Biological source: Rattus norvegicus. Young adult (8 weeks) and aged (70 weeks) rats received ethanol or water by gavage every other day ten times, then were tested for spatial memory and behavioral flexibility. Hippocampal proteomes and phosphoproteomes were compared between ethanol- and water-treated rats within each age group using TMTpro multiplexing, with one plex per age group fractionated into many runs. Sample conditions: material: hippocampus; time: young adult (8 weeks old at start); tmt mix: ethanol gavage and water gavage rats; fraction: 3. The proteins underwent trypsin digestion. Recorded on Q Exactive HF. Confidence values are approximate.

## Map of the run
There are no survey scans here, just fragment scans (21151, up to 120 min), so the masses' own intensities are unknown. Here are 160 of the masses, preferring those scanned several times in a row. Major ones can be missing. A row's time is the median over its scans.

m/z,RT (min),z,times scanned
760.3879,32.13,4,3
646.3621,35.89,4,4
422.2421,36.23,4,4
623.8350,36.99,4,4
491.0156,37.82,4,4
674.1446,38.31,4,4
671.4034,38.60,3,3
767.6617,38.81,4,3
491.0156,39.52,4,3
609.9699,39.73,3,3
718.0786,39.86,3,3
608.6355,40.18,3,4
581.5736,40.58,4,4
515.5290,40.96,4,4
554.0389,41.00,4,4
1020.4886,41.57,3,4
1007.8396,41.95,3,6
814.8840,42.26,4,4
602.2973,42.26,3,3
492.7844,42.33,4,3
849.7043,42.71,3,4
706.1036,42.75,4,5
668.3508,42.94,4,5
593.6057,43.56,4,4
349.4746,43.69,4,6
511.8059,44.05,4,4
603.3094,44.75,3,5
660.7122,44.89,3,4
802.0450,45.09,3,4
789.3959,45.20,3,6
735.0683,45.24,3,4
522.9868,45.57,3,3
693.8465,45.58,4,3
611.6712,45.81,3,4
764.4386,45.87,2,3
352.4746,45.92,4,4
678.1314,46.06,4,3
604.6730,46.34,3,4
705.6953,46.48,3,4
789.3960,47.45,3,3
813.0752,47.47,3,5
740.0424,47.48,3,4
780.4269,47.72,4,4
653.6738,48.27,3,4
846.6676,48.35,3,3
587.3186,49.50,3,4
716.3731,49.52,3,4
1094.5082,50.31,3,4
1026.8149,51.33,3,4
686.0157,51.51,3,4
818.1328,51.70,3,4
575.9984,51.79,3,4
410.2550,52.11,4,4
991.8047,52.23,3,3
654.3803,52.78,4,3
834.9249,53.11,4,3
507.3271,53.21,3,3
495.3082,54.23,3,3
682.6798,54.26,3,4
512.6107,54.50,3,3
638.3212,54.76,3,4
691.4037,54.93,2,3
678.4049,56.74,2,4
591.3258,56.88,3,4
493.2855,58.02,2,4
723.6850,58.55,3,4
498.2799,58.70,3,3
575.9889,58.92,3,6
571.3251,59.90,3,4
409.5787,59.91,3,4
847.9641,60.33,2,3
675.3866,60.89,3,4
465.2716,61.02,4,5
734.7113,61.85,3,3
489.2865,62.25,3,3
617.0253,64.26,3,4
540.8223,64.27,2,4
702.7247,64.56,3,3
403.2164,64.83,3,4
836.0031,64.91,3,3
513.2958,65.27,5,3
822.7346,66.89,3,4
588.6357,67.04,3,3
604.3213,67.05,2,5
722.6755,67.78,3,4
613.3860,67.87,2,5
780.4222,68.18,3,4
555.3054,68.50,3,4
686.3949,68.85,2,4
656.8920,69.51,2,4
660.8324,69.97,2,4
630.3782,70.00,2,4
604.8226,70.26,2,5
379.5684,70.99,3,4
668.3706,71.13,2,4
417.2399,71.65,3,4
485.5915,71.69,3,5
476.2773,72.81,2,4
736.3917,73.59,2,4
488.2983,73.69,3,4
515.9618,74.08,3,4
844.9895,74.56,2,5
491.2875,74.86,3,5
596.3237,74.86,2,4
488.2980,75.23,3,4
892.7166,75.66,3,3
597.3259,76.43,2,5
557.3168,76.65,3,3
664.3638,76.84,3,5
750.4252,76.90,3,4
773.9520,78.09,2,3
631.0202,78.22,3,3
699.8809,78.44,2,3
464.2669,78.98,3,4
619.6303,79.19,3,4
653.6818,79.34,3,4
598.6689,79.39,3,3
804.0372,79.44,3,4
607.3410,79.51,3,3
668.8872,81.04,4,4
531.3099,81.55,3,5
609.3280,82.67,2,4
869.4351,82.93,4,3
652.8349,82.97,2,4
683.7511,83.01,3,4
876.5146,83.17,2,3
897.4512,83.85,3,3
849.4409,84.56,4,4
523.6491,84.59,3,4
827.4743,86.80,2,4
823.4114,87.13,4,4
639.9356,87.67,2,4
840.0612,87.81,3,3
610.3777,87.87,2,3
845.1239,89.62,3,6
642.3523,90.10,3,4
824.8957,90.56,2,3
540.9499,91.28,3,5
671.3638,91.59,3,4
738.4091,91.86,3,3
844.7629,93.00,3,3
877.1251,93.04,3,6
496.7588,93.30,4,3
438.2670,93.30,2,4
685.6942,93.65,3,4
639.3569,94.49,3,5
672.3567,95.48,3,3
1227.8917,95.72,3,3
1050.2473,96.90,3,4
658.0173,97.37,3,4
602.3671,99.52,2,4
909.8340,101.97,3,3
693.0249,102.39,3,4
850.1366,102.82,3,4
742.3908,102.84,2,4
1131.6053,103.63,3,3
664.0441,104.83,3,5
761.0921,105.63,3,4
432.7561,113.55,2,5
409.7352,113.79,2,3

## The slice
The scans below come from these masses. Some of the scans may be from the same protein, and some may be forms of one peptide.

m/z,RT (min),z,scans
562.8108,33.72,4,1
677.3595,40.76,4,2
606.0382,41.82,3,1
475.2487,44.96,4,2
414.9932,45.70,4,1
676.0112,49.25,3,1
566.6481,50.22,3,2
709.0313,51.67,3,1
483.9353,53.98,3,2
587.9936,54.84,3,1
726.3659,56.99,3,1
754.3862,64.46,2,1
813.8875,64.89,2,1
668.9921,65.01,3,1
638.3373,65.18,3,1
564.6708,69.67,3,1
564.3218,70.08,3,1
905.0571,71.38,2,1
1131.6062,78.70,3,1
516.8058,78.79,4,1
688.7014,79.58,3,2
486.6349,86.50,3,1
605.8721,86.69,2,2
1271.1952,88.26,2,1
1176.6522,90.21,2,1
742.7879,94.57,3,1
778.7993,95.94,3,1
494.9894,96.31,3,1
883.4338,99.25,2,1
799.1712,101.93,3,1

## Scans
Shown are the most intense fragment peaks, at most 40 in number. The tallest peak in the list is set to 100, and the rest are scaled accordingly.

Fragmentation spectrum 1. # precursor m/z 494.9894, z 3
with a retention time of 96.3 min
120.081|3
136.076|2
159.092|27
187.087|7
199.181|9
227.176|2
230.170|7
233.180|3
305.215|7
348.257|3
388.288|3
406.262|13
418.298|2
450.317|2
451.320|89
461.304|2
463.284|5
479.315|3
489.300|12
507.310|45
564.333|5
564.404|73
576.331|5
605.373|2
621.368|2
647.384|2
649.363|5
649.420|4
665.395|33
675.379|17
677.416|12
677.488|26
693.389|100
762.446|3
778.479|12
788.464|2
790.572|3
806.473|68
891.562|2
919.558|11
Interpreted peaks: 451.320 -> y1, 564.404 -> y2, 677.488 -> y3, 790.572 -> y4, 406.262 -> b1, 507.310 -> b2, 693.389 -> b3, 806.473 -> b4, 919.558 -> b5, 489.300 -> b2-H2O, 675.379 -> b3-H2O, 788.464 -> b4-H2O, 479.315 -> a2, 665.395 -> a3, 778.479 -> a4, 891.562 -> a5, 199.181 -> internal LL-CO, 227.176 -> internal LL, 159.092 -> imm. W, 305.215 -> cleaved tag
ID: [TMTpro]-TTWLLLK[TMTpro]
Certainty: very strong

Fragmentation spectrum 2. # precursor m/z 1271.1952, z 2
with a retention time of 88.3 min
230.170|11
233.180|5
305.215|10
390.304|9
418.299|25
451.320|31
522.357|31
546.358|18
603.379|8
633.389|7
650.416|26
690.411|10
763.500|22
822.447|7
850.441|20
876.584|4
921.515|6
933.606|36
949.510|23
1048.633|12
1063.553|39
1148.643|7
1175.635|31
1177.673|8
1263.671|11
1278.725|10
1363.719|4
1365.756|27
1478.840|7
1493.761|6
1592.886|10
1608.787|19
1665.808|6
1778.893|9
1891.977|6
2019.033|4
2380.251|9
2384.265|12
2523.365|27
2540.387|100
Interpreted peaks: 451.320 -> y1, 522.357 -> y2, 650.416 -> y3, 763.500 -> y4, 876.584 -> y5, 933.606 -> y6, 1048.633 -> y7, 1177.673 -> y8, 1278.725 -> y9, 1365.756 -> y10, 1478.840 -> y11, 1592.886 -> y12, 418.299 -> b1, 546.358 -> b2, 603.379 -> b3, 690.411 -> b4, 850.441 -> b5, 949.510 -> b6, 1063.553 -> b7, 1263.671 -> b9, 1493.761 -> b11, 1608.787 -> b12, 1665.808 -> b13, 1778.893 -> b14, 1891.977 -> b15, 633.389 -> y3-NH3, 390.304 -> a1, 822.447 -> a5, 921.515 -> a6, 305.215 -> cleaved tag
ID: [TMTpro]-LQGSC[Carbamidomethyl]VNISTEDGLLQAK[TMTpro]
Certainty: very strong

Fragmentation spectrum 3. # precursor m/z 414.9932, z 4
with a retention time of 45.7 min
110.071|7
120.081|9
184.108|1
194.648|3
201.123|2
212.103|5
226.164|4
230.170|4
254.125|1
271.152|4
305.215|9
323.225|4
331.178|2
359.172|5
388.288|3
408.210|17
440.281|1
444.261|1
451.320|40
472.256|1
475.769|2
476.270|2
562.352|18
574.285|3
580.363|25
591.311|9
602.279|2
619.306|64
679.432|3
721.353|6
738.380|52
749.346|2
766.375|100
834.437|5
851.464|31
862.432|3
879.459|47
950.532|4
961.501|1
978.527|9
Interpreted peaks: 451.320 -> y1, 226.164 -> y1^2+, 580.363 -> y2, 679.432 -> y3, 271.152 -> b2, 408.210 -> b3, 619.306 -> b5, 766.375 -> b6, 879.459 -> b7, 978.527 -> b8, 562.352 -> y2-H2O, 254.125 -> b2-NH3, 602.279 -> b5-NH3, 749.346 -> b6-NH3, 862.432 -> b7-NH3, 961.501 -> b8-NH3, 591.311 -> a5, 738.380 -> a6, 851.464 -> a7, 950.532 -> a8, 184.108 -> internal PN-CO, 212.103 -> internal PN, 359.172 -> internal PNF, 472.256 -> internal PNFL, 110.071 -> imm. H, 120.081 -> imm. F, 305.215 -> cleaved tag
ID: NRHPNFLVVEK[TMTpro]
Certainty: very strong

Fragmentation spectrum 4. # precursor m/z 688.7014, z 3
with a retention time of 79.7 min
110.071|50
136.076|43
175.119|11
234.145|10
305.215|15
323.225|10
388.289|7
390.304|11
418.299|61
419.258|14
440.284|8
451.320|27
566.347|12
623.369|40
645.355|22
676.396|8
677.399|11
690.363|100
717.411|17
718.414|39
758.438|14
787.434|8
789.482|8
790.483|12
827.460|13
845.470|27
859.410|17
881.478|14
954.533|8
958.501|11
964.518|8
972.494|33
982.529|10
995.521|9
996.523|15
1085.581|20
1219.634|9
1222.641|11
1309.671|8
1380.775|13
Interpreted peaks: 451.320 -> y1, 566.347 -> y2, 623.369 -> y3, 418.299 -> b1, 717.411 -> b4, 390.304 -> a1, 136.076 -> imm. Y, 305.215 -> cleaved tag
ID: [TMTpro]-IPSDYNLGNYGDK[TMTpro]
Certainty: strong

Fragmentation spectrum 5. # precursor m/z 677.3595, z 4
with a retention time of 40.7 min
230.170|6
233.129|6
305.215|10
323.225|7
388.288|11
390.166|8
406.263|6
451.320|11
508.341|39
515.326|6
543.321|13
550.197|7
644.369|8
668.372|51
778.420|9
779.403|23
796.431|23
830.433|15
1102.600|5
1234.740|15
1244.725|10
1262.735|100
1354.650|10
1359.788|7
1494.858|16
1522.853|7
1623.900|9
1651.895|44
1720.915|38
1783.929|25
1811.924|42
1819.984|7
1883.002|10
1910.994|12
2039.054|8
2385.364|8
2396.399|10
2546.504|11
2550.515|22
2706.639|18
Interpreted peaks: 451.320 -> y1, 508.341 -> y2, 668.372 -> y3, 796.431 -> y4, 406.263 -> b1, 543.321 -> b2, 644.369 -> b3, 830.433 -> b5, 1262.735 -> b6, 1359.788 -> b7, 1522.853 -> b8, 1651.895 -> b9, 1811.924 -> b10, 1910.994 -> b11, 2039.054 -> b12, 778.420 -> y4-H2O, 779.403 -> y4-NH3, 1244.725 -> b6-H2O, 515.326 -> a2, 1234.740 -> a6, 1494.858 -> a8, 1623.900 -> a9, 1783.929 -> a10, 1883.002 -> a11, 390.166 -> internal PYE, 550.197 -> internal PYEC[Carbamidomethyl], 305.215 -> cleaved tag
ID: [TMTpro]-THTGEK[TMTpro]PYEC[Carbamidomethyl]VQC[Carbamidomethyl]GK[TMTpro]
Certainty: very strong

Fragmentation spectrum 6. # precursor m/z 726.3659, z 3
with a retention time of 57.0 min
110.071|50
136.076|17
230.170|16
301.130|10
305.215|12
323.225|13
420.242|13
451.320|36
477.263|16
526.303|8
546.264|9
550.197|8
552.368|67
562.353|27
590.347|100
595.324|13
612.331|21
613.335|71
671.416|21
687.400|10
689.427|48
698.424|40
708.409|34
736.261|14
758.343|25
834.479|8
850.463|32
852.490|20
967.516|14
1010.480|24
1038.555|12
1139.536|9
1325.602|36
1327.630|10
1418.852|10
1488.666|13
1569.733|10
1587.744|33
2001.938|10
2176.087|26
Interpreted peaks: 451.320 -> y1, 552.368 -> y2, 689.427 -> y3, 852.490 -> y4, 967.516 -> y5, 1038.555 -> y6, 1327.630 -> y8, 1587.744 -> y10, 420.242 -> b1, 477.263 -> b2, 590.347 -> b3, 687.400 -> b4, 850.463 -> b5, 1139.536 -> b7, 1325.602 -> b9, 1488.666 -> b10, 671.416 -> y3-H2O, 834.479 -> y4-H2O, 1569.733 -> y10-H2O, 562.353 -> a3, 301.130 -> internal YH, 550.197 -> internal PYC[Carbamidomethyl]E, 736.261 -> internal PYC[Carbamidomethyl]EAD, 110.071 -> imm. H, 136.076 -> imm. Y, 305.215 -> cleaved tag
ID: [TMTpro]-DGLPYC[Carbamidomethyl]EADYHTK[TMTpro]
Certainty: very strong

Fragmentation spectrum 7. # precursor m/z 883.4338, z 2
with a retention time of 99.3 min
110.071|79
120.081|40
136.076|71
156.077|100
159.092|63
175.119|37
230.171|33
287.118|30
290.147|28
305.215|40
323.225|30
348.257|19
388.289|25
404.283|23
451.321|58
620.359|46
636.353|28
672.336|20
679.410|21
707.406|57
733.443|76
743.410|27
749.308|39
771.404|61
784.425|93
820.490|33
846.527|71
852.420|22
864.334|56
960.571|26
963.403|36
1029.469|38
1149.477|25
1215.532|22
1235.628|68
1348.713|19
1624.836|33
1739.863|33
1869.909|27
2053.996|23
Interpreted peaks: 156.077 -> y1, 287.118 -> y2, 404.283 -> b1, 620.359 -> b3, 733.443 -> b4, 846.527 -> b5, 960.571 -> b6, 1235.628 -> b8, 1348.713 -> b9, 110.071 -> imm. H, 305.215 -> cleaved tag
ID: [TMTpro]-VTDLLNC[Carbamidomethyl]DIMMH
Certainty: very strong

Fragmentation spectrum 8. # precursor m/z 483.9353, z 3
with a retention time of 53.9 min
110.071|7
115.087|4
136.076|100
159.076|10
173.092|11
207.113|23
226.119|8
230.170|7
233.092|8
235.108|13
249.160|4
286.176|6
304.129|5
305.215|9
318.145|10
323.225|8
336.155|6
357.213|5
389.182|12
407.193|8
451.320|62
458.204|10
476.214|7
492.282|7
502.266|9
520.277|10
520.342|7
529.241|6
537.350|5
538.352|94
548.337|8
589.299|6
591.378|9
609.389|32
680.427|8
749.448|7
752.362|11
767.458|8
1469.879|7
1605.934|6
Interpreted peaks: 451.320 -> y1, 538.352 -> y2, 609.389 -> y3, 680.427 -> y4, 767.458 -> y5, 235.108 -> b2, 336.155 -> b3, 407.193 -> b4, 520.277 -> b5, 520.342 -> y2-H2O, 591.378 -> y3-H2O, 749.448 -> y5-H2O, 318.145 -> b3-H2O, 389.182 -> b4-H2O, 502.266 -> b5-H2O, 752.362 -> b7-H2O, 207.113 -> a2, 492.282 -> a5, 159.076 -> internal SA, 173.092 -> internal AT, 286.176 -> internal TAL, 357.213 -> internal ATAL, 136.076 -> imm. Y, 305.215 -> cleaved tag
ID: YATALYSAASK[TMTpro]
Certainty: very strong

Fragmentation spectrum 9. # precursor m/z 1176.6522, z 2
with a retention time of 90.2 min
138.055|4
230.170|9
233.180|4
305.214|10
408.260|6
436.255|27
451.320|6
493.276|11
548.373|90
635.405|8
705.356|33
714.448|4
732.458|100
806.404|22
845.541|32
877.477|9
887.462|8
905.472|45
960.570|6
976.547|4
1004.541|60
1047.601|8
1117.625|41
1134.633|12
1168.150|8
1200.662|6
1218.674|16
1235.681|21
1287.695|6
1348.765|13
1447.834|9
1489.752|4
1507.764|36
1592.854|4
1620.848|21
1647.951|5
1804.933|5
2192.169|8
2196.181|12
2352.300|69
Interpreted peaks: 451.320 -> y1, 548.373 -> y2, 635.405 -> y3, 732.458 -> y4, 845.541 -> y5, 960.570 -> y6, 1047.601 -> y7, 1134.633 -> y8, 1235.681 -> y9, 1348.765 -> y10, 1447.834 -> y11, 1647.951 -> y13, 436.255 -> b1, 493.276 -> b2, 705.356 -> b4, 806.404 -> b5, 905.472 -> b6, 1004.541 -> b7, 1117.625 -> b8, 1218.674 -> b9, 1507.764 -> b12, 1620.848 -> b13, 1804.933 -> b15, 714.448 -> y4-H2O, 887.462 -> b6-H2O, 1200.662 -> b9-H2O, 1287.695 -> b10-H2O, 1489.752 -> b12-H2O, 408.260 -> a1, 877.477 -> a6, 976.547 -> a7, 1592.854 -> a13, 1168.150 -> precursor-NH3^2+, 2352.300 -> precursor, 305.214 -> cleaved tag
ID: [TMTpro]-MGPDTVVITSSDLPSPK[TMTpro]
Certainty: very strong

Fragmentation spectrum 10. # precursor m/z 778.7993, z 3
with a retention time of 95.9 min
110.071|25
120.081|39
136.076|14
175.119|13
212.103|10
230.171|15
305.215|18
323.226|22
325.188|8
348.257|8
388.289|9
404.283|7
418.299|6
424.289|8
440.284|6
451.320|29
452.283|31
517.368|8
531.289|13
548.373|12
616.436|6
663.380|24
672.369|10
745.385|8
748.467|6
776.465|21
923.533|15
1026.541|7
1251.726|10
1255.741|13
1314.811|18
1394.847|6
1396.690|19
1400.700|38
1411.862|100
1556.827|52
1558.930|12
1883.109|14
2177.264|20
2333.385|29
Interpreted peaks: 175.119 -> y1, 672.369 -> y6, 1314.811 -> y9, 1411.862 -> y10, 1558.930 -> y11, 1883.109 -> y14, 452.283 -> b1, 663.380 -> b3, 776.465 -> b4, 923.533 -> b5, 1394.847 -> y10-NH3, 424.289 -> a1, 748.467 -> a4, 212.103 -> internal PN, 325.188 -> internal PNL, 120.081 -> imm. F, 305.215 -> cleaved tag
ID: [TMTpro]-FPNLFPPLK[TMTpro]PETVAR
Certainty: very strong

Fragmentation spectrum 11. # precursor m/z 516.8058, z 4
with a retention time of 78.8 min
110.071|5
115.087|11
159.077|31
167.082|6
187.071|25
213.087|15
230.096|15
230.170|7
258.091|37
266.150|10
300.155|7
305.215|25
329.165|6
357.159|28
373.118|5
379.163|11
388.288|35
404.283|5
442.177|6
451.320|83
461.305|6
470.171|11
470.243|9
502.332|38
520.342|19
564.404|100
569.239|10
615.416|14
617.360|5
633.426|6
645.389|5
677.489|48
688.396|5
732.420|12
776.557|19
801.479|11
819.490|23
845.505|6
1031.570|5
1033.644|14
Interpreted peaks: 451.320 -> y1, 564.404 -> y2, 677.489 -> y3, 776.557 -> y4, 1033.644 -> y6, 187.071 -> b2, 300.155 -> b3, 819.490 -> b5, 1031.570 -> b7, 801.479 -> b5-H2O, 159.077 -> a2, 213.087 -> internal PD, 230.096 -> internal PC[Carbamidomethyl]-CO, 258.091 -> internal PC[Carbamidomethyl], 357.159 -> internal PC[Carbamidomethyl]V, 373.118 -> internal DPC[Carbamidomethyl], 470.171 -> internal PDPC[Carbamidomethyl], 470.243 -> internal PC[Carbamidomethyl]VI, 502.332 -> internal SK[TMTpro]-H2O, 520.342 -> internal SK[TMTpro], 569.239 -> internal PDPC[Carbamidomethyl]V, 615.416 -> internal LSK[TMTpro]-H2O, 633.426 -> internal LSK[TMTpro], 645.389 -> internal K[TMTpro]PD, 732.420 -> internal SK[TMTpro]PD, 305.215 -> cleaved tag
ID: DALSK[TMTpro]PDPC[Carbamidomethyl]VILK[TMTpro]
Certainty: very strong

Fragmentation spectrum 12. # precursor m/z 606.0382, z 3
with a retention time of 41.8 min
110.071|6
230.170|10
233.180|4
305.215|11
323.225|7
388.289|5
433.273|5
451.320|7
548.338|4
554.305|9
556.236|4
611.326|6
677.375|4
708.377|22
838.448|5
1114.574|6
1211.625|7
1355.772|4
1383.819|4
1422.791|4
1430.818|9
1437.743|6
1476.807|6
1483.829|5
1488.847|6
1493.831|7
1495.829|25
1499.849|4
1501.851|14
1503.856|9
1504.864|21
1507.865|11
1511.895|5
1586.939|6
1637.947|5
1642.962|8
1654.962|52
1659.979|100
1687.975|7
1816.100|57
Interpreted peaks: 451.320 -> y1, 838.448 -> y4, 1383.819 -> y6, 433.273 -> b1, 1816.100 -> precursor, 305.215 -> cleaved tag
ID: [TMTpro]-QLK[TMTpro]EEEK[TMTpro]
Certainty: weak
Could also be: [TMTpro]-QLEEK[TMTpro]EK[TMTpro] (very weak)

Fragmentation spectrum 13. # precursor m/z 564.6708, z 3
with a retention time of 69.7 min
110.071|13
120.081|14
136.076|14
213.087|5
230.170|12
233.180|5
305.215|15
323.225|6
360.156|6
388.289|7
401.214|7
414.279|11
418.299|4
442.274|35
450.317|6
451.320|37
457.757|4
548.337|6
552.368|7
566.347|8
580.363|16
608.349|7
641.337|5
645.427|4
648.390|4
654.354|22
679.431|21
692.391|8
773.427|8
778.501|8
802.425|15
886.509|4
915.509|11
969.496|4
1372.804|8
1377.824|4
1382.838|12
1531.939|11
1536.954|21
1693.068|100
Against scan 3, the neutral mass is about 35.05 Da heavier. Shared peaks include that scan's y1, y2 and y3. Shifted by that mass: scan 3's b5 to 654.354 (b3 here).
Interpreted peaks: 451.320 -> y1, 580.363 -> y2, 679.431 -> y3, 778.501 -> y4, 442.274 -> b1, 654.354 -> b3, 401.214 -> b4^2+, 457.757 -> b5^2+, 414.279 -> a1, 360.156 -> internal PN[Deamidated]F, 110.071 -> imm. H, 120.081 -> imm. F, 305.215 -> cleaved tag
ID: [TMTpro]-HPN[Deamidated]FLVVEK[TMTpro]
Certainty: very strong

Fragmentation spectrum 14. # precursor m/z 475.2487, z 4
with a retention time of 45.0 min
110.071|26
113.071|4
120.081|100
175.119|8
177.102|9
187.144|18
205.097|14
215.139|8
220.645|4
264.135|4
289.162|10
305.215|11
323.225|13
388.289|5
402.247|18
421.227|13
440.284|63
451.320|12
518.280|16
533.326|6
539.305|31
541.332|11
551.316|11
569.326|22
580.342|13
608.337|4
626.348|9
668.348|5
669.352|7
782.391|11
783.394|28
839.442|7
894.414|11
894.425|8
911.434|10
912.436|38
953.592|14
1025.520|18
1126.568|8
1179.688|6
Interpreted peaks: 175.119 -> y1, 289.162 -> y2, 402.247 -> y3, 539.305 -> y4, 668.348 -> y5, 782.391 -> y6, 911.434 -> y7, 894.414 -> y7-NH3, 110.071 -> imm. H, 120.081 -> imm. F, 305.215 -> cleaved tag
ID: [TMTpro]-FGTYTLENEHLNR
Certainty: very strong

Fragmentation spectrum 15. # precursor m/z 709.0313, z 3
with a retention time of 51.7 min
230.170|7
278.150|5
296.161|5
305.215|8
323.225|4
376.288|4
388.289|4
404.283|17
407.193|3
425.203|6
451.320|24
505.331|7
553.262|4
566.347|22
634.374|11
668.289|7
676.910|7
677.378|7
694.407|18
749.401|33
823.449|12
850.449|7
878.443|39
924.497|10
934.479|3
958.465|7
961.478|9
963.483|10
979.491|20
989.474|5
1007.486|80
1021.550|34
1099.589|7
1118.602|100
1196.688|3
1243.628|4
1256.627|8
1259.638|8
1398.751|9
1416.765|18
Interpreted peaks: 451.320 -> y1, 566.347 -> y2, 694.407 -> y3, 823.449 -> y4, 924.497 -> y5, 1021.550 -> y6, 1118.602 -> y7, 404.283 -> b1, 505.331 -> b2, 634.374 -> b3, 749.401 -> b4, 878.443 -> b5, 1007.486 -> b6, 677.378 -> y3-NH3, 989.474 -> b6-H2O, 376.288 -> a1, 850.449 -> a5, 979.491 -> a6, 278.150 -> internal PPT-H2O, 296.161 -> internal PPT, 425.203 -> internal EPPT, 553.262 -> internal PPTEQ, 668.289 -> internal PPTEQD, 305.215 -> cleaved tag
ID: [TMTpro]-VTEDEEPPTEQDK[TMTpro]
Certainty: very strong

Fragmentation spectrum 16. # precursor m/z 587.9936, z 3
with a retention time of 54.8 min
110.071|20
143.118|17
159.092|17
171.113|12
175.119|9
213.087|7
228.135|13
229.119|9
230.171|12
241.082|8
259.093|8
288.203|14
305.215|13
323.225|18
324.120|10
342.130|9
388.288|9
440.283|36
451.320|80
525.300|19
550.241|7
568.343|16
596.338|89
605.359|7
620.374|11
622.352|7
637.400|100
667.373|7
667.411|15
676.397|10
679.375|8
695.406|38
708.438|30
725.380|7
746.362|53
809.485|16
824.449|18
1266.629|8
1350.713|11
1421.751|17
Interpreted peaks: 451.320 -> y1, 637.400 -> y2, 708.438 -> y3, 809.485 -> y4, 525.300 -> b2, 596.338 -> b3, 695.406 -> b4, 824.449 -> b5, 620.374 -> y2-NH3, 440.283 -> a1, 568.343 -> a3, 667.411 -> a4, 143.118 -> internal AV-CO, 171.113 -> internal AV, 228.135 -> internal GAV, 229.119 -> internal VE, 241.082 -> internal EE-H2O, 259.093 -> internal EE, 159.092 -> imm. W, 305.215 -> cleaved tag
ID: [TMTpro]-YGAVEETAWK[TMTpro]
Certainty: very strong

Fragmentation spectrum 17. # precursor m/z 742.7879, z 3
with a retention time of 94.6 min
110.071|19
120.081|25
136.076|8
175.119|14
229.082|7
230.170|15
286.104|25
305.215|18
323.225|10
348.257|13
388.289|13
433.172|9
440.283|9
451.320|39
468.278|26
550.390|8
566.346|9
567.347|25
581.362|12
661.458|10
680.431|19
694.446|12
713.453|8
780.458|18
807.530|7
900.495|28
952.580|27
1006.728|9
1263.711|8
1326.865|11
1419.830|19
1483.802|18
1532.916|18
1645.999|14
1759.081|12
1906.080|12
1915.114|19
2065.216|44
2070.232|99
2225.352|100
Interpreted peaks: 175.119 -> y1, 900.495 -> y7, 1419.830 -> y9, 1532.916 -> y10, 1645.999 -> y11, 1759.081 -> y12, 468.278 -> b1, 581.362 -> b2, 694.446 -> b3, 807.530 -> b4, 1326.865 -> b6, 440.283 -> a1, 136.076 -> imm. Y, 305.215 -> cleaved tag
ID: [TMTpro]-YILISK[TMTpro]PLVWTER
Certainty: very strong

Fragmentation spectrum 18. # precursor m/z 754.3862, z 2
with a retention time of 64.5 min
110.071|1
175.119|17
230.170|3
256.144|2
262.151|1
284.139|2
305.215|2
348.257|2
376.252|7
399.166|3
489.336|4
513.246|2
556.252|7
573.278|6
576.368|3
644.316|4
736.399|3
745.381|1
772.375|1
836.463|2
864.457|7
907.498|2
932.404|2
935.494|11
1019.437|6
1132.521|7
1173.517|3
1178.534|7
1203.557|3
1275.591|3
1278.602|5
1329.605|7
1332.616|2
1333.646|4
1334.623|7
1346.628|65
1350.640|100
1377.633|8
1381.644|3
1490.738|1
Interpreted peaks: 175.119 -> y1, 573.278 -> y4, 644.316 -> y5, 772.375 -> y6, 932.404 -> y7, 1019.437 -> y8, 1132.521 -> y9, 376.252 -> b1, 489.336 -> b2, 576.368 -> b3, 736.399 -> b4, 864.457 -> b5, 935.494 -> b6, 1333.646 -> b9, 556.252 -> y4-NH3, 348.257 -> a1, 836.463 -> a5, 907.498 -> a6, 745.381 -> precursor-H2O^2+, 399.166 -> internal PWD, 305.215 -> cleaved tag
ID: [TMTpro]-ALSC[Carbamidomethyl]QAPWDR
Certainty: very strong

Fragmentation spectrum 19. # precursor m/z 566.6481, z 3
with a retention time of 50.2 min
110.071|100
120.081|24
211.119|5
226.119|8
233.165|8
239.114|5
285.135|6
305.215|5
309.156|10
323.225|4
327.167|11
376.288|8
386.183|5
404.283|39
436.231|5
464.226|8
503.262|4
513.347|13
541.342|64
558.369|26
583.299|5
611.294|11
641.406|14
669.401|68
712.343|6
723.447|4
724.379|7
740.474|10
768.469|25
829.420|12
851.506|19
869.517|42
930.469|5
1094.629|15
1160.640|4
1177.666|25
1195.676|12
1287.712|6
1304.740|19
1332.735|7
Interpreted peaks: 503.262 -> y4, 829.420 -> y7, 930.469 -> y8, 404.283 -> b1, 541.342 -> b2, 669.401 -> b3, 768.469 -> b4, 869.517 -> b5, 1094.629 -> b7, 1195.676 -> b8, 1332.735 -> b9, 851.506 -> b5-H2O, 1177.666 -> b8-H2O, 376.288 -> a1, 513.347 -> a2, 641.406 -> a3, 740.474 -> a4, 1304.740 -> a9, 211.119 -> internal TH-CO, 226.119 -> internal PQ, 239.114 -> internal TH, 285.135 -> internal HF, 309.156 -> internal TPQ-H2O, 327.167 -> internal TPQ, 386.183 -> internal THF, 464.226 -> internal PQTH, 611.294 -> internal PQTHF, 724.379 -> internal PQTHFI, 110.071 -> imm. H, 120.081 -> imm. F, 305.215 -> cleaved tag
ID: [TMTpro]-VHQVTPQTHFIS
Certainty: very strong

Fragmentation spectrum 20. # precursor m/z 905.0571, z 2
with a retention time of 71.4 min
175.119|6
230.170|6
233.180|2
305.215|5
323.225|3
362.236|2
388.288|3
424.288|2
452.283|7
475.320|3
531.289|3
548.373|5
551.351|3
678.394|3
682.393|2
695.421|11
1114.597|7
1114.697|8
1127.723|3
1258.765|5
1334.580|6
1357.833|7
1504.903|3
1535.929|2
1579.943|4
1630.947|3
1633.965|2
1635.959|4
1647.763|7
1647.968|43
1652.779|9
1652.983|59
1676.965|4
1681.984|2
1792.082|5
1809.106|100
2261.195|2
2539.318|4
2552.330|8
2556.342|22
Interpreted peaks: 175.119 -> y1, 695.421 -> y6, 1127.723 -> y7, 1258.765 -> y8, 1357.833 -> y9, 452.283 -> b1, 551.351 -> b2, 682.393 -> b3, 1114.697 -> b4, 1535.929 -> b8, 678.394 -> y6-NH3, 424.288 -> a1, 1809.106 -> precursor, 305.215 -> cleaved tag
ID: [TMTpro]-FVMK[TMTpro]PPQVVR
Certainty: very strong

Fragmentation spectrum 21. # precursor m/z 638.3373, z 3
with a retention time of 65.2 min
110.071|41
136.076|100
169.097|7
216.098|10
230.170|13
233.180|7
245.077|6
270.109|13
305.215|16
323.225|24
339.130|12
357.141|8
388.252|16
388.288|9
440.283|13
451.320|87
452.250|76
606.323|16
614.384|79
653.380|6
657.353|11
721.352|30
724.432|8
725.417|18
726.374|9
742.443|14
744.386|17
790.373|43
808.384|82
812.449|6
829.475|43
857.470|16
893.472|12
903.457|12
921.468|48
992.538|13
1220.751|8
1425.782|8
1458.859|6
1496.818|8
Interpreted peaks: 451.320 -> y1, 614.384 -> y2, 742.443 -> y3, 829.475 -> y4, 992.538 -> y5, 452.250 -> b1, 606.323 -> b3, 721.352 -> b4, 808.384 -> b5, 921.468 -> b6, 724.432 -> y3-H2O, 725.417 -> y3-NH3, 812.449 -> y4-NH3, 657.353 -> b4-CH4SO, 744.386 -> b5-CH4SO, 790.373 -> b5-H2O, 857.470 -> b6-CH4SO, 903.457 -> b6-H2O, 893.472 -> a6, 216.098 -> internal SQ, 270.109 -> internal PGD, 357.141 -> internal PGDS, 136.076 -> imm. Y, 305.215 -> cleaved tag
ID: [TMTpro]-M[Oxidation]PGDSLYSQYK[TMTpro]
Certainty: very strong

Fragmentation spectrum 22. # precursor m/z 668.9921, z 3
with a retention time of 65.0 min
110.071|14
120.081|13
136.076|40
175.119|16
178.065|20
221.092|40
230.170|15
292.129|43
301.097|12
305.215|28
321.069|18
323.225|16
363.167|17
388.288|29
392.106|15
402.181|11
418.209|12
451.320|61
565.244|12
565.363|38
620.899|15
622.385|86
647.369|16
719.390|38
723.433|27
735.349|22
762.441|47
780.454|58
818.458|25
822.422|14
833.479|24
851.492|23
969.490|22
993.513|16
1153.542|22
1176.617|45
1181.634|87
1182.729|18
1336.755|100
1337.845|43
Interpreted peaks: 451.320 -> y1, 565.363 -> y2, 622.385 -> y3, 723.433 -> y4, 780.454 -> y5, 851.492 -> y6, 221.092 -> b2, 292.129 -> b3, 363.167 -> b4, 565.244 -> b6, 735.349 -> b8, 762.441 -> y5-H2O, 833.479 -> y6-H2O, 993.513 -> y7-H2O, 1153.542 -> y8-H2O, 321.069 -> internal C[Carbamidomethyl]C[Carbamidomethyl], 392.106 -> internal C[Carbamidomethyl]C[Carbamidomethyl]A, 136.076 -> imm. Y, 305.215 -> cleaved tag
ID: YGAAMALGVC[Carbamidomethyl]C[Carbamidomethyl]AGTGNK[TMTpro]
Certainty: very strong

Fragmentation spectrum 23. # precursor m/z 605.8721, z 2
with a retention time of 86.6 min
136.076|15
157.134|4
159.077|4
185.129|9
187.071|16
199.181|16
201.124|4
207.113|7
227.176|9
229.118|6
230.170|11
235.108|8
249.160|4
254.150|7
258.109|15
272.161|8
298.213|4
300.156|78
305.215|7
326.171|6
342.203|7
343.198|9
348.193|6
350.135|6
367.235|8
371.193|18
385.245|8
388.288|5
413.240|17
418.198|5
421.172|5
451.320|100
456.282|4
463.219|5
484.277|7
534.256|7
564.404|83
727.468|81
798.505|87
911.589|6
Interpreted peaks: 451.320 -> y1, 564.404 -> y2, 727.468 -> y3, 798.505 -> y4, 911.589 -> y5, 187.071 -> b2, 300.156 -> b3, 413.240 -> b4, 484.277 -> b5, 159.077 -> a2, 272.161 -> a3, 385.245 -> a4, 456.282 -> a5, 157.134 -> internal IA-CO, 185.129 -> internal IA, 199.181 -> internal LI-CO, 201.124 -> internal DL-CO, 207.113 -> internal AY-CO, 227.176 -> internal LI, 229.118 -> internal DL, 235.108 -> internal AY, 298.213 -> internal LIA, 342.203 -> internal DLI, 348.193 -> internal IAY, 136.076 -> imm. Y, 305.215 -> cleaved tag
ID: ADLIAYLK[TMTpro]
Certainty: very strong

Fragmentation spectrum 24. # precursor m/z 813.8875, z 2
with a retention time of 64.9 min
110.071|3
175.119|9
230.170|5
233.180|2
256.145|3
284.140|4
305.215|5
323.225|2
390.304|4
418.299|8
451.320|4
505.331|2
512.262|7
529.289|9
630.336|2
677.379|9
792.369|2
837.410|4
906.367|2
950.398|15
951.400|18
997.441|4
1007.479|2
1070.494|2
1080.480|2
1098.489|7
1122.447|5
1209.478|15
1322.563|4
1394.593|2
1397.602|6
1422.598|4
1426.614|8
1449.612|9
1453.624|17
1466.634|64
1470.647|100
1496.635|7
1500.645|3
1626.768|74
Interpreted peaks: 175.119 -> y1, 529.289 -> y4, 630.336 -> y5, 950.398 -> y7, 1122.447 -> y9, 1209.478 -> y10, 418.299 -> b1, 505.331 -> b2, 677.379 -> b4, 837.410 -> b5, 997.441 -> b6, 1098.489 -> b7, 512.262 -> y4-NH3, 1080.480 -> b7-H2O, 390.304 -> a1, 1070.494 -> a7, 1626.768 -> precursor, 305.215 -> cleaved tag, 951.400 -> y7 iso1
ID: [TMTpro]-LSGDC[Carbamidomethyl]C[Carbamidomethyl]TPWAR
Certainty: very strong

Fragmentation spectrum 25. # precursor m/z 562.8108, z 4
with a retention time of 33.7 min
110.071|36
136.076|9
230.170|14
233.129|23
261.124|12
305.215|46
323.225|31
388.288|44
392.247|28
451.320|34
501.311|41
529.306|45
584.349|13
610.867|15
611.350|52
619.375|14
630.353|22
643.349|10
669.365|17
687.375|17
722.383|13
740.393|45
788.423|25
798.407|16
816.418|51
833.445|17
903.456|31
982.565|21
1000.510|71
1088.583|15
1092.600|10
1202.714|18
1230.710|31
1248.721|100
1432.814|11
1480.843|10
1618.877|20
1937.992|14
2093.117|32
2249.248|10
Interpreted peaks: 451.320 -> y1, 611.350 -> y2, 740.393 -> y3, 903.456 -> y4, 1000.510 -> y5, 1432.814 -> y6, 1618.877 -> y8, 392.247 -> b1, 529.306 -> b2, 630.353 -> b3, 687.375 -> b4, 816.418 -> b5, 1248.721 -> b6, 722.383 -> y3-H2O, 669.365 -> b4-H2O, 798.407 -> b5-H2O, 1230.710 -> b6-H2O, 501.311 -> a2, 788.423 -> a5, 233.129 -> internal PY-CO, 261.124 -> internal PY, 619.375 -> internal GEK[TMTpro], 110.071 -> imm. H, 136.076 -> imm. Y, 305.215 -> cleaved tag
ID: [TMTpro]-SHTGEK[TMTpro]PYEC[Carbamidomethyl]K[TMTpro]
Certainty: very strong

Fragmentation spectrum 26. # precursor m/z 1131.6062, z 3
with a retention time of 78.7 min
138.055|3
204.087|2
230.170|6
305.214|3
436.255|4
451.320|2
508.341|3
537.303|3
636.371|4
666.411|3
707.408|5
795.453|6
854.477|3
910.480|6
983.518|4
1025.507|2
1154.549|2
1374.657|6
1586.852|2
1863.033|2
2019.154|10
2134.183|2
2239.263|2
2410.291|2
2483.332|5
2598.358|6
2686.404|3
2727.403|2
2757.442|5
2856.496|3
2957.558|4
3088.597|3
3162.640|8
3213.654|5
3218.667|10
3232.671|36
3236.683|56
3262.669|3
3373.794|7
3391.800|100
Interpreted peaks: 451.320 -> y1, 508.341 -> y2, 666.411 -> y4, 795.453 -> y5, 910.480 -> y6, 1025.507 -> y7, 1154.549 -> y8, 1586.852 -> y9, 2019.154 -> y10, 2134.183 -> y11, 2410.291 -> y13, 2686.404 -> y15, 2757.442 -> y16, 2856.496 -> y17, 2957.558 -> y18, 436.255 -> b1, 537.303 -> b2, 636.371 -> b3, 707.408 -> b4, 854.477 -> b5, 983.518 -> b6, 1374.657 -> b9, 2239.263 -> b11, 2483.332 -> b13, 2598.358 -> b14, 2727.403 -> b15, 305.214 -> cleaved tag
ID: [TMTpro]-MTVAFEFEDK[TMTpro]K[TMTpro]EDDESAGK[TMTpro]
Certainty: very strong

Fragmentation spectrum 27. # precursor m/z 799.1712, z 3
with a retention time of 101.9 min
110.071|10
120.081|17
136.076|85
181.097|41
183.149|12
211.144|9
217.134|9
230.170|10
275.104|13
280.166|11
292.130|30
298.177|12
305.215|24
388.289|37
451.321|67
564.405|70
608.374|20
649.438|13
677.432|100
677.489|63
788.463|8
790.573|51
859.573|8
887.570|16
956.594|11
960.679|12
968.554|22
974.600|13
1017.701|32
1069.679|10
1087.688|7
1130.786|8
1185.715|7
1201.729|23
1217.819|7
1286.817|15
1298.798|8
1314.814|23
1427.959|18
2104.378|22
Interpreted peaks: 451.321 -> y1, 564.405 -> y2, 677.489 -> y3, 790.573 -> y4, 960.679 -> y6, 1017.701 -> y7, 1130.786 -> y8, 1217.819 -> y9, 1427.959 -> y11, 2104.378 -> y14, 292.130 -> b2, 968.554 -> b5, 275.104 -> b2-NH3, 183.149 -> internal PL-CO, 211.144 -> internal PL, 280.166 -> internal PLS-H2O, 298.177 -> internal PLS, 677.432 -> internal PFK[TMTpro], 887.570 -> internal PFK[TMTpro]PL, 974.600 -> internal PFK[TMTpro]PLS, 120.081 -> imm. F, 136.076 -> imm. Y, 305.215 -> cleaved tag
ID: YQPFK[TMTpro]PLSIGGIIILK[TMTpro]
Certainty: very strong

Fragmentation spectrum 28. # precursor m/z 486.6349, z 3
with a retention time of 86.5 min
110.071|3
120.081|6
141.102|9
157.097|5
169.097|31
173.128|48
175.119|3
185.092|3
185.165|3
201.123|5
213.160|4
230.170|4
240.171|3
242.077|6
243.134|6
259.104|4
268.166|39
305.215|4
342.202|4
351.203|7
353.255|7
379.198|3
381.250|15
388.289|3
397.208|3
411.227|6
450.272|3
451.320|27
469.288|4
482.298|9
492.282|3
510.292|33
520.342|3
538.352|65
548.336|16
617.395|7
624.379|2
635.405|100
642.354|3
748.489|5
Interpreted peaks: 451.320 -> y1, 538.352 -> y2, 635.405 -> y3, 748.489 -> y4, 201.123 -> b2, 520.342 -> y2-H2O, 617.395 -> y3-H2O, 351.203 -> b4-H2O, 450.272 -> b5-H2O, 173.128 -> a2, 141.102 -> internal PA-CO, 157.097 -> internal PS-CO, 169.097 -> internal PA, 185.092 -> internal PS, 185.165 -> internal VL-CO, 213.160 -> internal VL, 243.134 -> internal LE, 268.166 -> internal PAV, 342.202 -> internal VLE, 381.250 -> internal IPAV, 510.292 -> internal PAVLE, 305.215 -> cleaved tag
ID: SIPAVLEIPSK[TMTpro]
Certainty: very strong

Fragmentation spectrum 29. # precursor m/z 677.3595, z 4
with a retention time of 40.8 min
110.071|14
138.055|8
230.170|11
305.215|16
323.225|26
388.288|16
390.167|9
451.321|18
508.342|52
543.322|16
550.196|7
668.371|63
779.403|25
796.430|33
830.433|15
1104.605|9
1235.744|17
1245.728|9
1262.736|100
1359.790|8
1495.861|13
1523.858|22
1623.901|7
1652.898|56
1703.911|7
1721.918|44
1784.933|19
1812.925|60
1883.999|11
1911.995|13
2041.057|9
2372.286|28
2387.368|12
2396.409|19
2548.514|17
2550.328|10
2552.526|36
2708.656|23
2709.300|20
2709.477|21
The same precursor as scan 5 and at about the same time. Shared peaks include that scan's b2, b5, b6, b7, y1, y2, y3 and y4.
Interpreted peaks: 451.321 -> y1, 508.342 -> y2, 668.371 -> y3, 796.430 -> y4, 543.322 -> b2, 830.433 -> b5, 1262.736 -> b6, 1359.790 -> b7, 779.403 -> y4-NH3, 390.167 -> internal PYE, 550.196 -> internal PYEC[Carbamidomethyl], 110.071 -> imm. H, 305.215 -> cleaved tag
ID: [TMTpro]-THTGEK[TMTpro]PYEC[Carbamidomethyl]VQC[Carbamidomethyl]GK[TMTpro]
Certainty: very strong

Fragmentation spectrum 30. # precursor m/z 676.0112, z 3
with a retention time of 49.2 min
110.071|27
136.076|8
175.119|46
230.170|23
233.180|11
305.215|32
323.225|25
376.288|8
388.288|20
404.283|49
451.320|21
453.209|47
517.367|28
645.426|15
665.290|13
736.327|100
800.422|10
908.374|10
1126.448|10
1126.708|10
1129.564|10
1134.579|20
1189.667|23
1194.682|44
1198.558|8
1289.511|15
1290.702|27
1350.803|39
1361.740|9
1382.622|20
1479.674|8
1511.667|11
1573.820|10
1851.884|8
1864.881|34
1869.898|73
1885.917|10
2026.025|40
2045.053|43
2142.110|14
Interpreted peaks: 175.119 -> y1, 453.209 -> y3, 665.290 -> y5, 736.327 -> y6, 908.374 -> y8, 1126.448 -> y10, 1289.511 -> y11, 1290.702 -> b6, 1361.740 -> b7, 1573.820 -> b9, 2026.025 -> precursor, 136.076 -> imm. Y, 305.215 -> cleaved tag
ID: [TMTpro]-K[TMTpro]YSMGDAPDYDR
Certainty: very strong

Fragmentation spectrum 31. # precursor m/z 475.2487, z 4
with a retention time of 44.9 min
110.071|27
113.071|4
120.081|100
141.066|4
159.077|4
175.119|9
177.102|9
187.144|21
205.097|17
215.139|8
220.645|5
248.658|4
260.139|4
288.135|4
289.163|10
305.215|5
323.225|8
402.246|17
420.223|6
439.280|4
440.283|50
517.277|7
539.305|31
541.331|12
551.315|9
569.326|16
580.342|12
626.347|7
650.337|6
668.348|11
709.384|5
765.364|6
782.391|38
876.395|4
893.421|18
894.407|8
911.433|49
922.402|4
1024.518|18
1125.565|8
The same precursor as scan 14 and at about the same time. Recurring here: scan 14's y1, y2, y3, y4, y5, y6 and y7.
Interpreted peaks: 175.119 -> y1, 289.163 -> y2, 402.246 -> y3, 539.305 -> y4, 668.348 -> y5, 782.391 -> y6, 911.433 -> y7, 1024.518 -> y8, 1125.565 -> y9, 650.337 -> y5-H2O, 765.364 -> y6-NH3, 893.421 -> y7-H2O, 894.407 -> y7-NH3, 141.066 -> internal GT-H2O, 159.077 -> internal GT, 187.144 -> internal TL-CO, 215.139 -> internal TL, 110.071 -> imm. H, 120.081 -> imm. F, 305.215 -> cleaved tag
ID: [TMTpro]-FGTYTLENEHLNR
Certainty: very strong

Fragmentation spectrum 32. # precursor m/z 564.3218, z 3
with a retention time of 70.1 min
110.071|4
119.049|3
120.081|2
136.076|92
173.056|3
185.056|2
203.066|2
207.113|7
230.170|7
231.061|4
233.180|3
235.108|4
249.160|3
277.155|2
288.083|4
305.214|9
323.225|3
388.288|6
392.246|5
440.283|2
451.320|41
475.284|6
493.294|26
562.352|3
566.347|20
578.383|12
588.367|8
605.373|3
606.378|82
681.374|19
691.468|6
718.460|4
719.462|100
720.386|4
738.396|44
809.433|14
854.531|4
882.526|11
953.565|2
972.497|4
Interpreted peaks: 451.320 -> y1, 566.347 -> y2, 681.374 -> y3, 738.396 -> y4, 809.433 -> y5, 972.497 -> y6, 392.246 -> b1, 493.294 -> b2, 606.378 -> b3, 719.462 -> b4, 882.526 -> b5, 953.565 -> b6, 720.386 -> y4-H2O, 475.284 -> b2-H2O, 588.367 -> b3-H2O, 578.383 -> a3, 691.468 -> a4, 854.531 -> a5, 173.056 -> internal GN[Deamidated], 203.066 -> internal N[Deamidated]D-CO, 207.113 -> internal YA-CO, 231.061 -> internal N[Deamidated]D, 235.108 -> internal YA, 249.160 -> internal LY-CO, 277.155 -> internal LY, 288.083 -> internal GN[Deamidated]D, 136.076 -> imm. Y, 305.214 -> cleaved tag
ID: [TMTpro]-STILYAGN[Deamidated]DK[TMTpro]
Certainty: very strong

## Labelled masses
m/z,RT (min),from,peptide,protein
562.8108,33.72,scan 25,[TMTpro]-SHTGEK[TMTpro]PYEC[Carbamidomethyl]K[TMTpro],Zfp37-ps1
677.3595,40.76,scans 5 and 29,[TMTpro]-THTGEK[TMTpro]PYEC[Carbamidomethyl]VQC[Carbamidomethyl]GK[TMTpro],Zfp37-ps1
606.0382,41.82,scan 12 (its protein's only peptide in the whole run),[TMTpro]-QLK[TMTpro]EEEK[TMTpro] (uncertain),"Ddx41, if the peptide is right (rests on one peptide)"
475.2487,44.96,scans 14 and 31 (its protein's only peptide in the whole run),[TMTpro]-FGTYTLENEHLNR,Vti1b (rests on one peptide)
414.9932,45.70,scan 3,NRHPNFLVVEK[TMTpro],Atp6v1f
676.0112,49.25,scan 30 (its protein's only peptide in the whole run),[TMTpro]-K[TMTpro]YSMGDAPDYDR,Gstm2 (rests on one peptide)
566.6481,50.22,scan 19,[TMTpro]-VHQVTPQTHFIS,Pithd1
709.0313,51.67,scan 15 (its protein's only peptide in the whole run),[TMTpro]-VTEDEEPPTEQDK[TMTpro],Ipo11 (rests on one peptide)
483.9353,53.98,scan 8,YATALYSAASK[TMTpro],Atp5po
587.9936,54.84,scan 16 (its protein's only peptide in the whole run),[TMTpro]-YGAVEETAWK[TMTpro],Bmerb1 (rests on one peptide)
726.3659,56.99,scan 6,[TMTpro]-DGLPYC[Carbamidomethyl]EADYHTK[TMTpro],Ablim2 (or a close relative)
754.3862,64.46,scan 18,[TMTpro]-ALSC[Carbamidomethyl]QAPWDR,Lrrc7
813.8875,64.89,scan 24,[TMTpro]-LSGDC[Carbamidomethyl]C[Carbamidomethyl]TPWAR,Lrrc7
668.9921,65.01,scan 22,YGAAMALGVC[Carbamidomethyl]C[Carbamidomethyl]AGTGNK[TMTpro],Psmd1
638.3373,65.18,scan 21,[TMTpro]-M[Oxidation]PGDSLYSQYK[TMTpro],Ablim2 (or a close relative)
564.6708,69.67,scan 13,[TMTpro]-HPN[Deamidated]FLVVEK[TMTpro],Atp6v1f
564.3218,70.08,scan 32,[TMTpro]-STILYAGN[Deamidated]DK[TMTpro],Opcml (or a close relative)
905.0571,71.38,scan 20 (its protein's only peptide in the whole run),[TMTpro]-FVMK[TMTpro]PPQVVR,Eif2s2 (rests on one peptide)
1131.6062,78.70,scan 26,[TMTpro]-MTVAFEFEDK[TMTpro]K[TMTpro]EDDESAGK[TMTpro],Lrrc7
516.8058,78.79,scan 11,DALSK[TMTpro]PDPC[Carbamidomethyl]VILK[TMTpro],Cpne4
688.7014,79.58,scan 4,[TMTpro]-IPSDYNLGNYGDK[TMTpro],Lrrc7
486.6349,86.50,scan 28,SIPAVLEIPSK[TMTpro],Atp6v1f
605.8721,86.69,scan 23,ADLIAYLK[TMTpro],Cycs
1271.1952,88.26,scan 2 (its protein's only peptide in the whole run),[TMTpro]-LQGSC[Carbamidomethyl]VNISTEDGLLQAK[TMTpro],Fam185a (rests on one peptide)
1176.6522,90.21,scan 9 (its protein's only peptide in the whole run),[TMTpro]-MGPDTVVITSSDLPSPK[TMTpro],Pdxk (rests on one peptide)
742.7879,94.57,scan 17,[TMTpro]-YILISK[TMTpro]PLVWTER,Ubr1
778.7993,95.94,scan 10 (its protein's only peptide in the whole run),[TMTpro]-FPNLFPPLK[TMTpro]PETVAR,Dhrs3 (rests on one peptide)
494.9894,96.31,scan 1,[TMTpro]-TTWLLLK[TMTpro],Ablim2 (or a close relative)
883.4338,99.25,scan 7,[TMTpro]-VTDLLNC[Carbamidomethyl]DIMMH,Ubr1
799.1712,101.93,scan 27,YQPFK[TMTpro]PLSIGGIIILK[TMTpro],Psmd1

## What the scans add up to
- Scans 1, 6 and 21: 3 peptides of Isoform 2 of Actin-binding LIM protein 2 (Ablim2, Q6KC51-2). These scans cover residues 195-207, 462-468 and 499-509 of its 573 residues. Each could also come from a close relative.
- Scans 3, 13 and 28: 3 peptides of V-type proton ATPase subunit F (Atp6v1f, P50408). These scans cover residues 31-41 and 84-94 of its 119 residues.
- Scans 4, 18, 24 and 26: 4 peptides of Leucine-rich repeat-containing protein 7 (Lrrc7, P70587). These scans cover residues 457-475, 478-487, 499-509 and 1231-1243 of its 1490 residues.
- Scans 5, 25 and 29: 2 peptides of Zinc finger protein 37, pseudogene 1 (Zfp37-ps1, F1LQU1). These scans cover residues 304-318 and 360-370 of its 594 residues.
- Scans 7 and 17: 2 peptides of E3 ubiquitin-protein ligase (Ubr1, D5MTG9). These scans cover residues 481-493 and 878-889 of its 1757 residues.
- Scans 22 and 27: 2 peptides of 26S proteasome non-ATPase regulatory subunit 1 (Psmd1, O88761). These scans cover residues 650-666 and 900-915 of its 953 residues.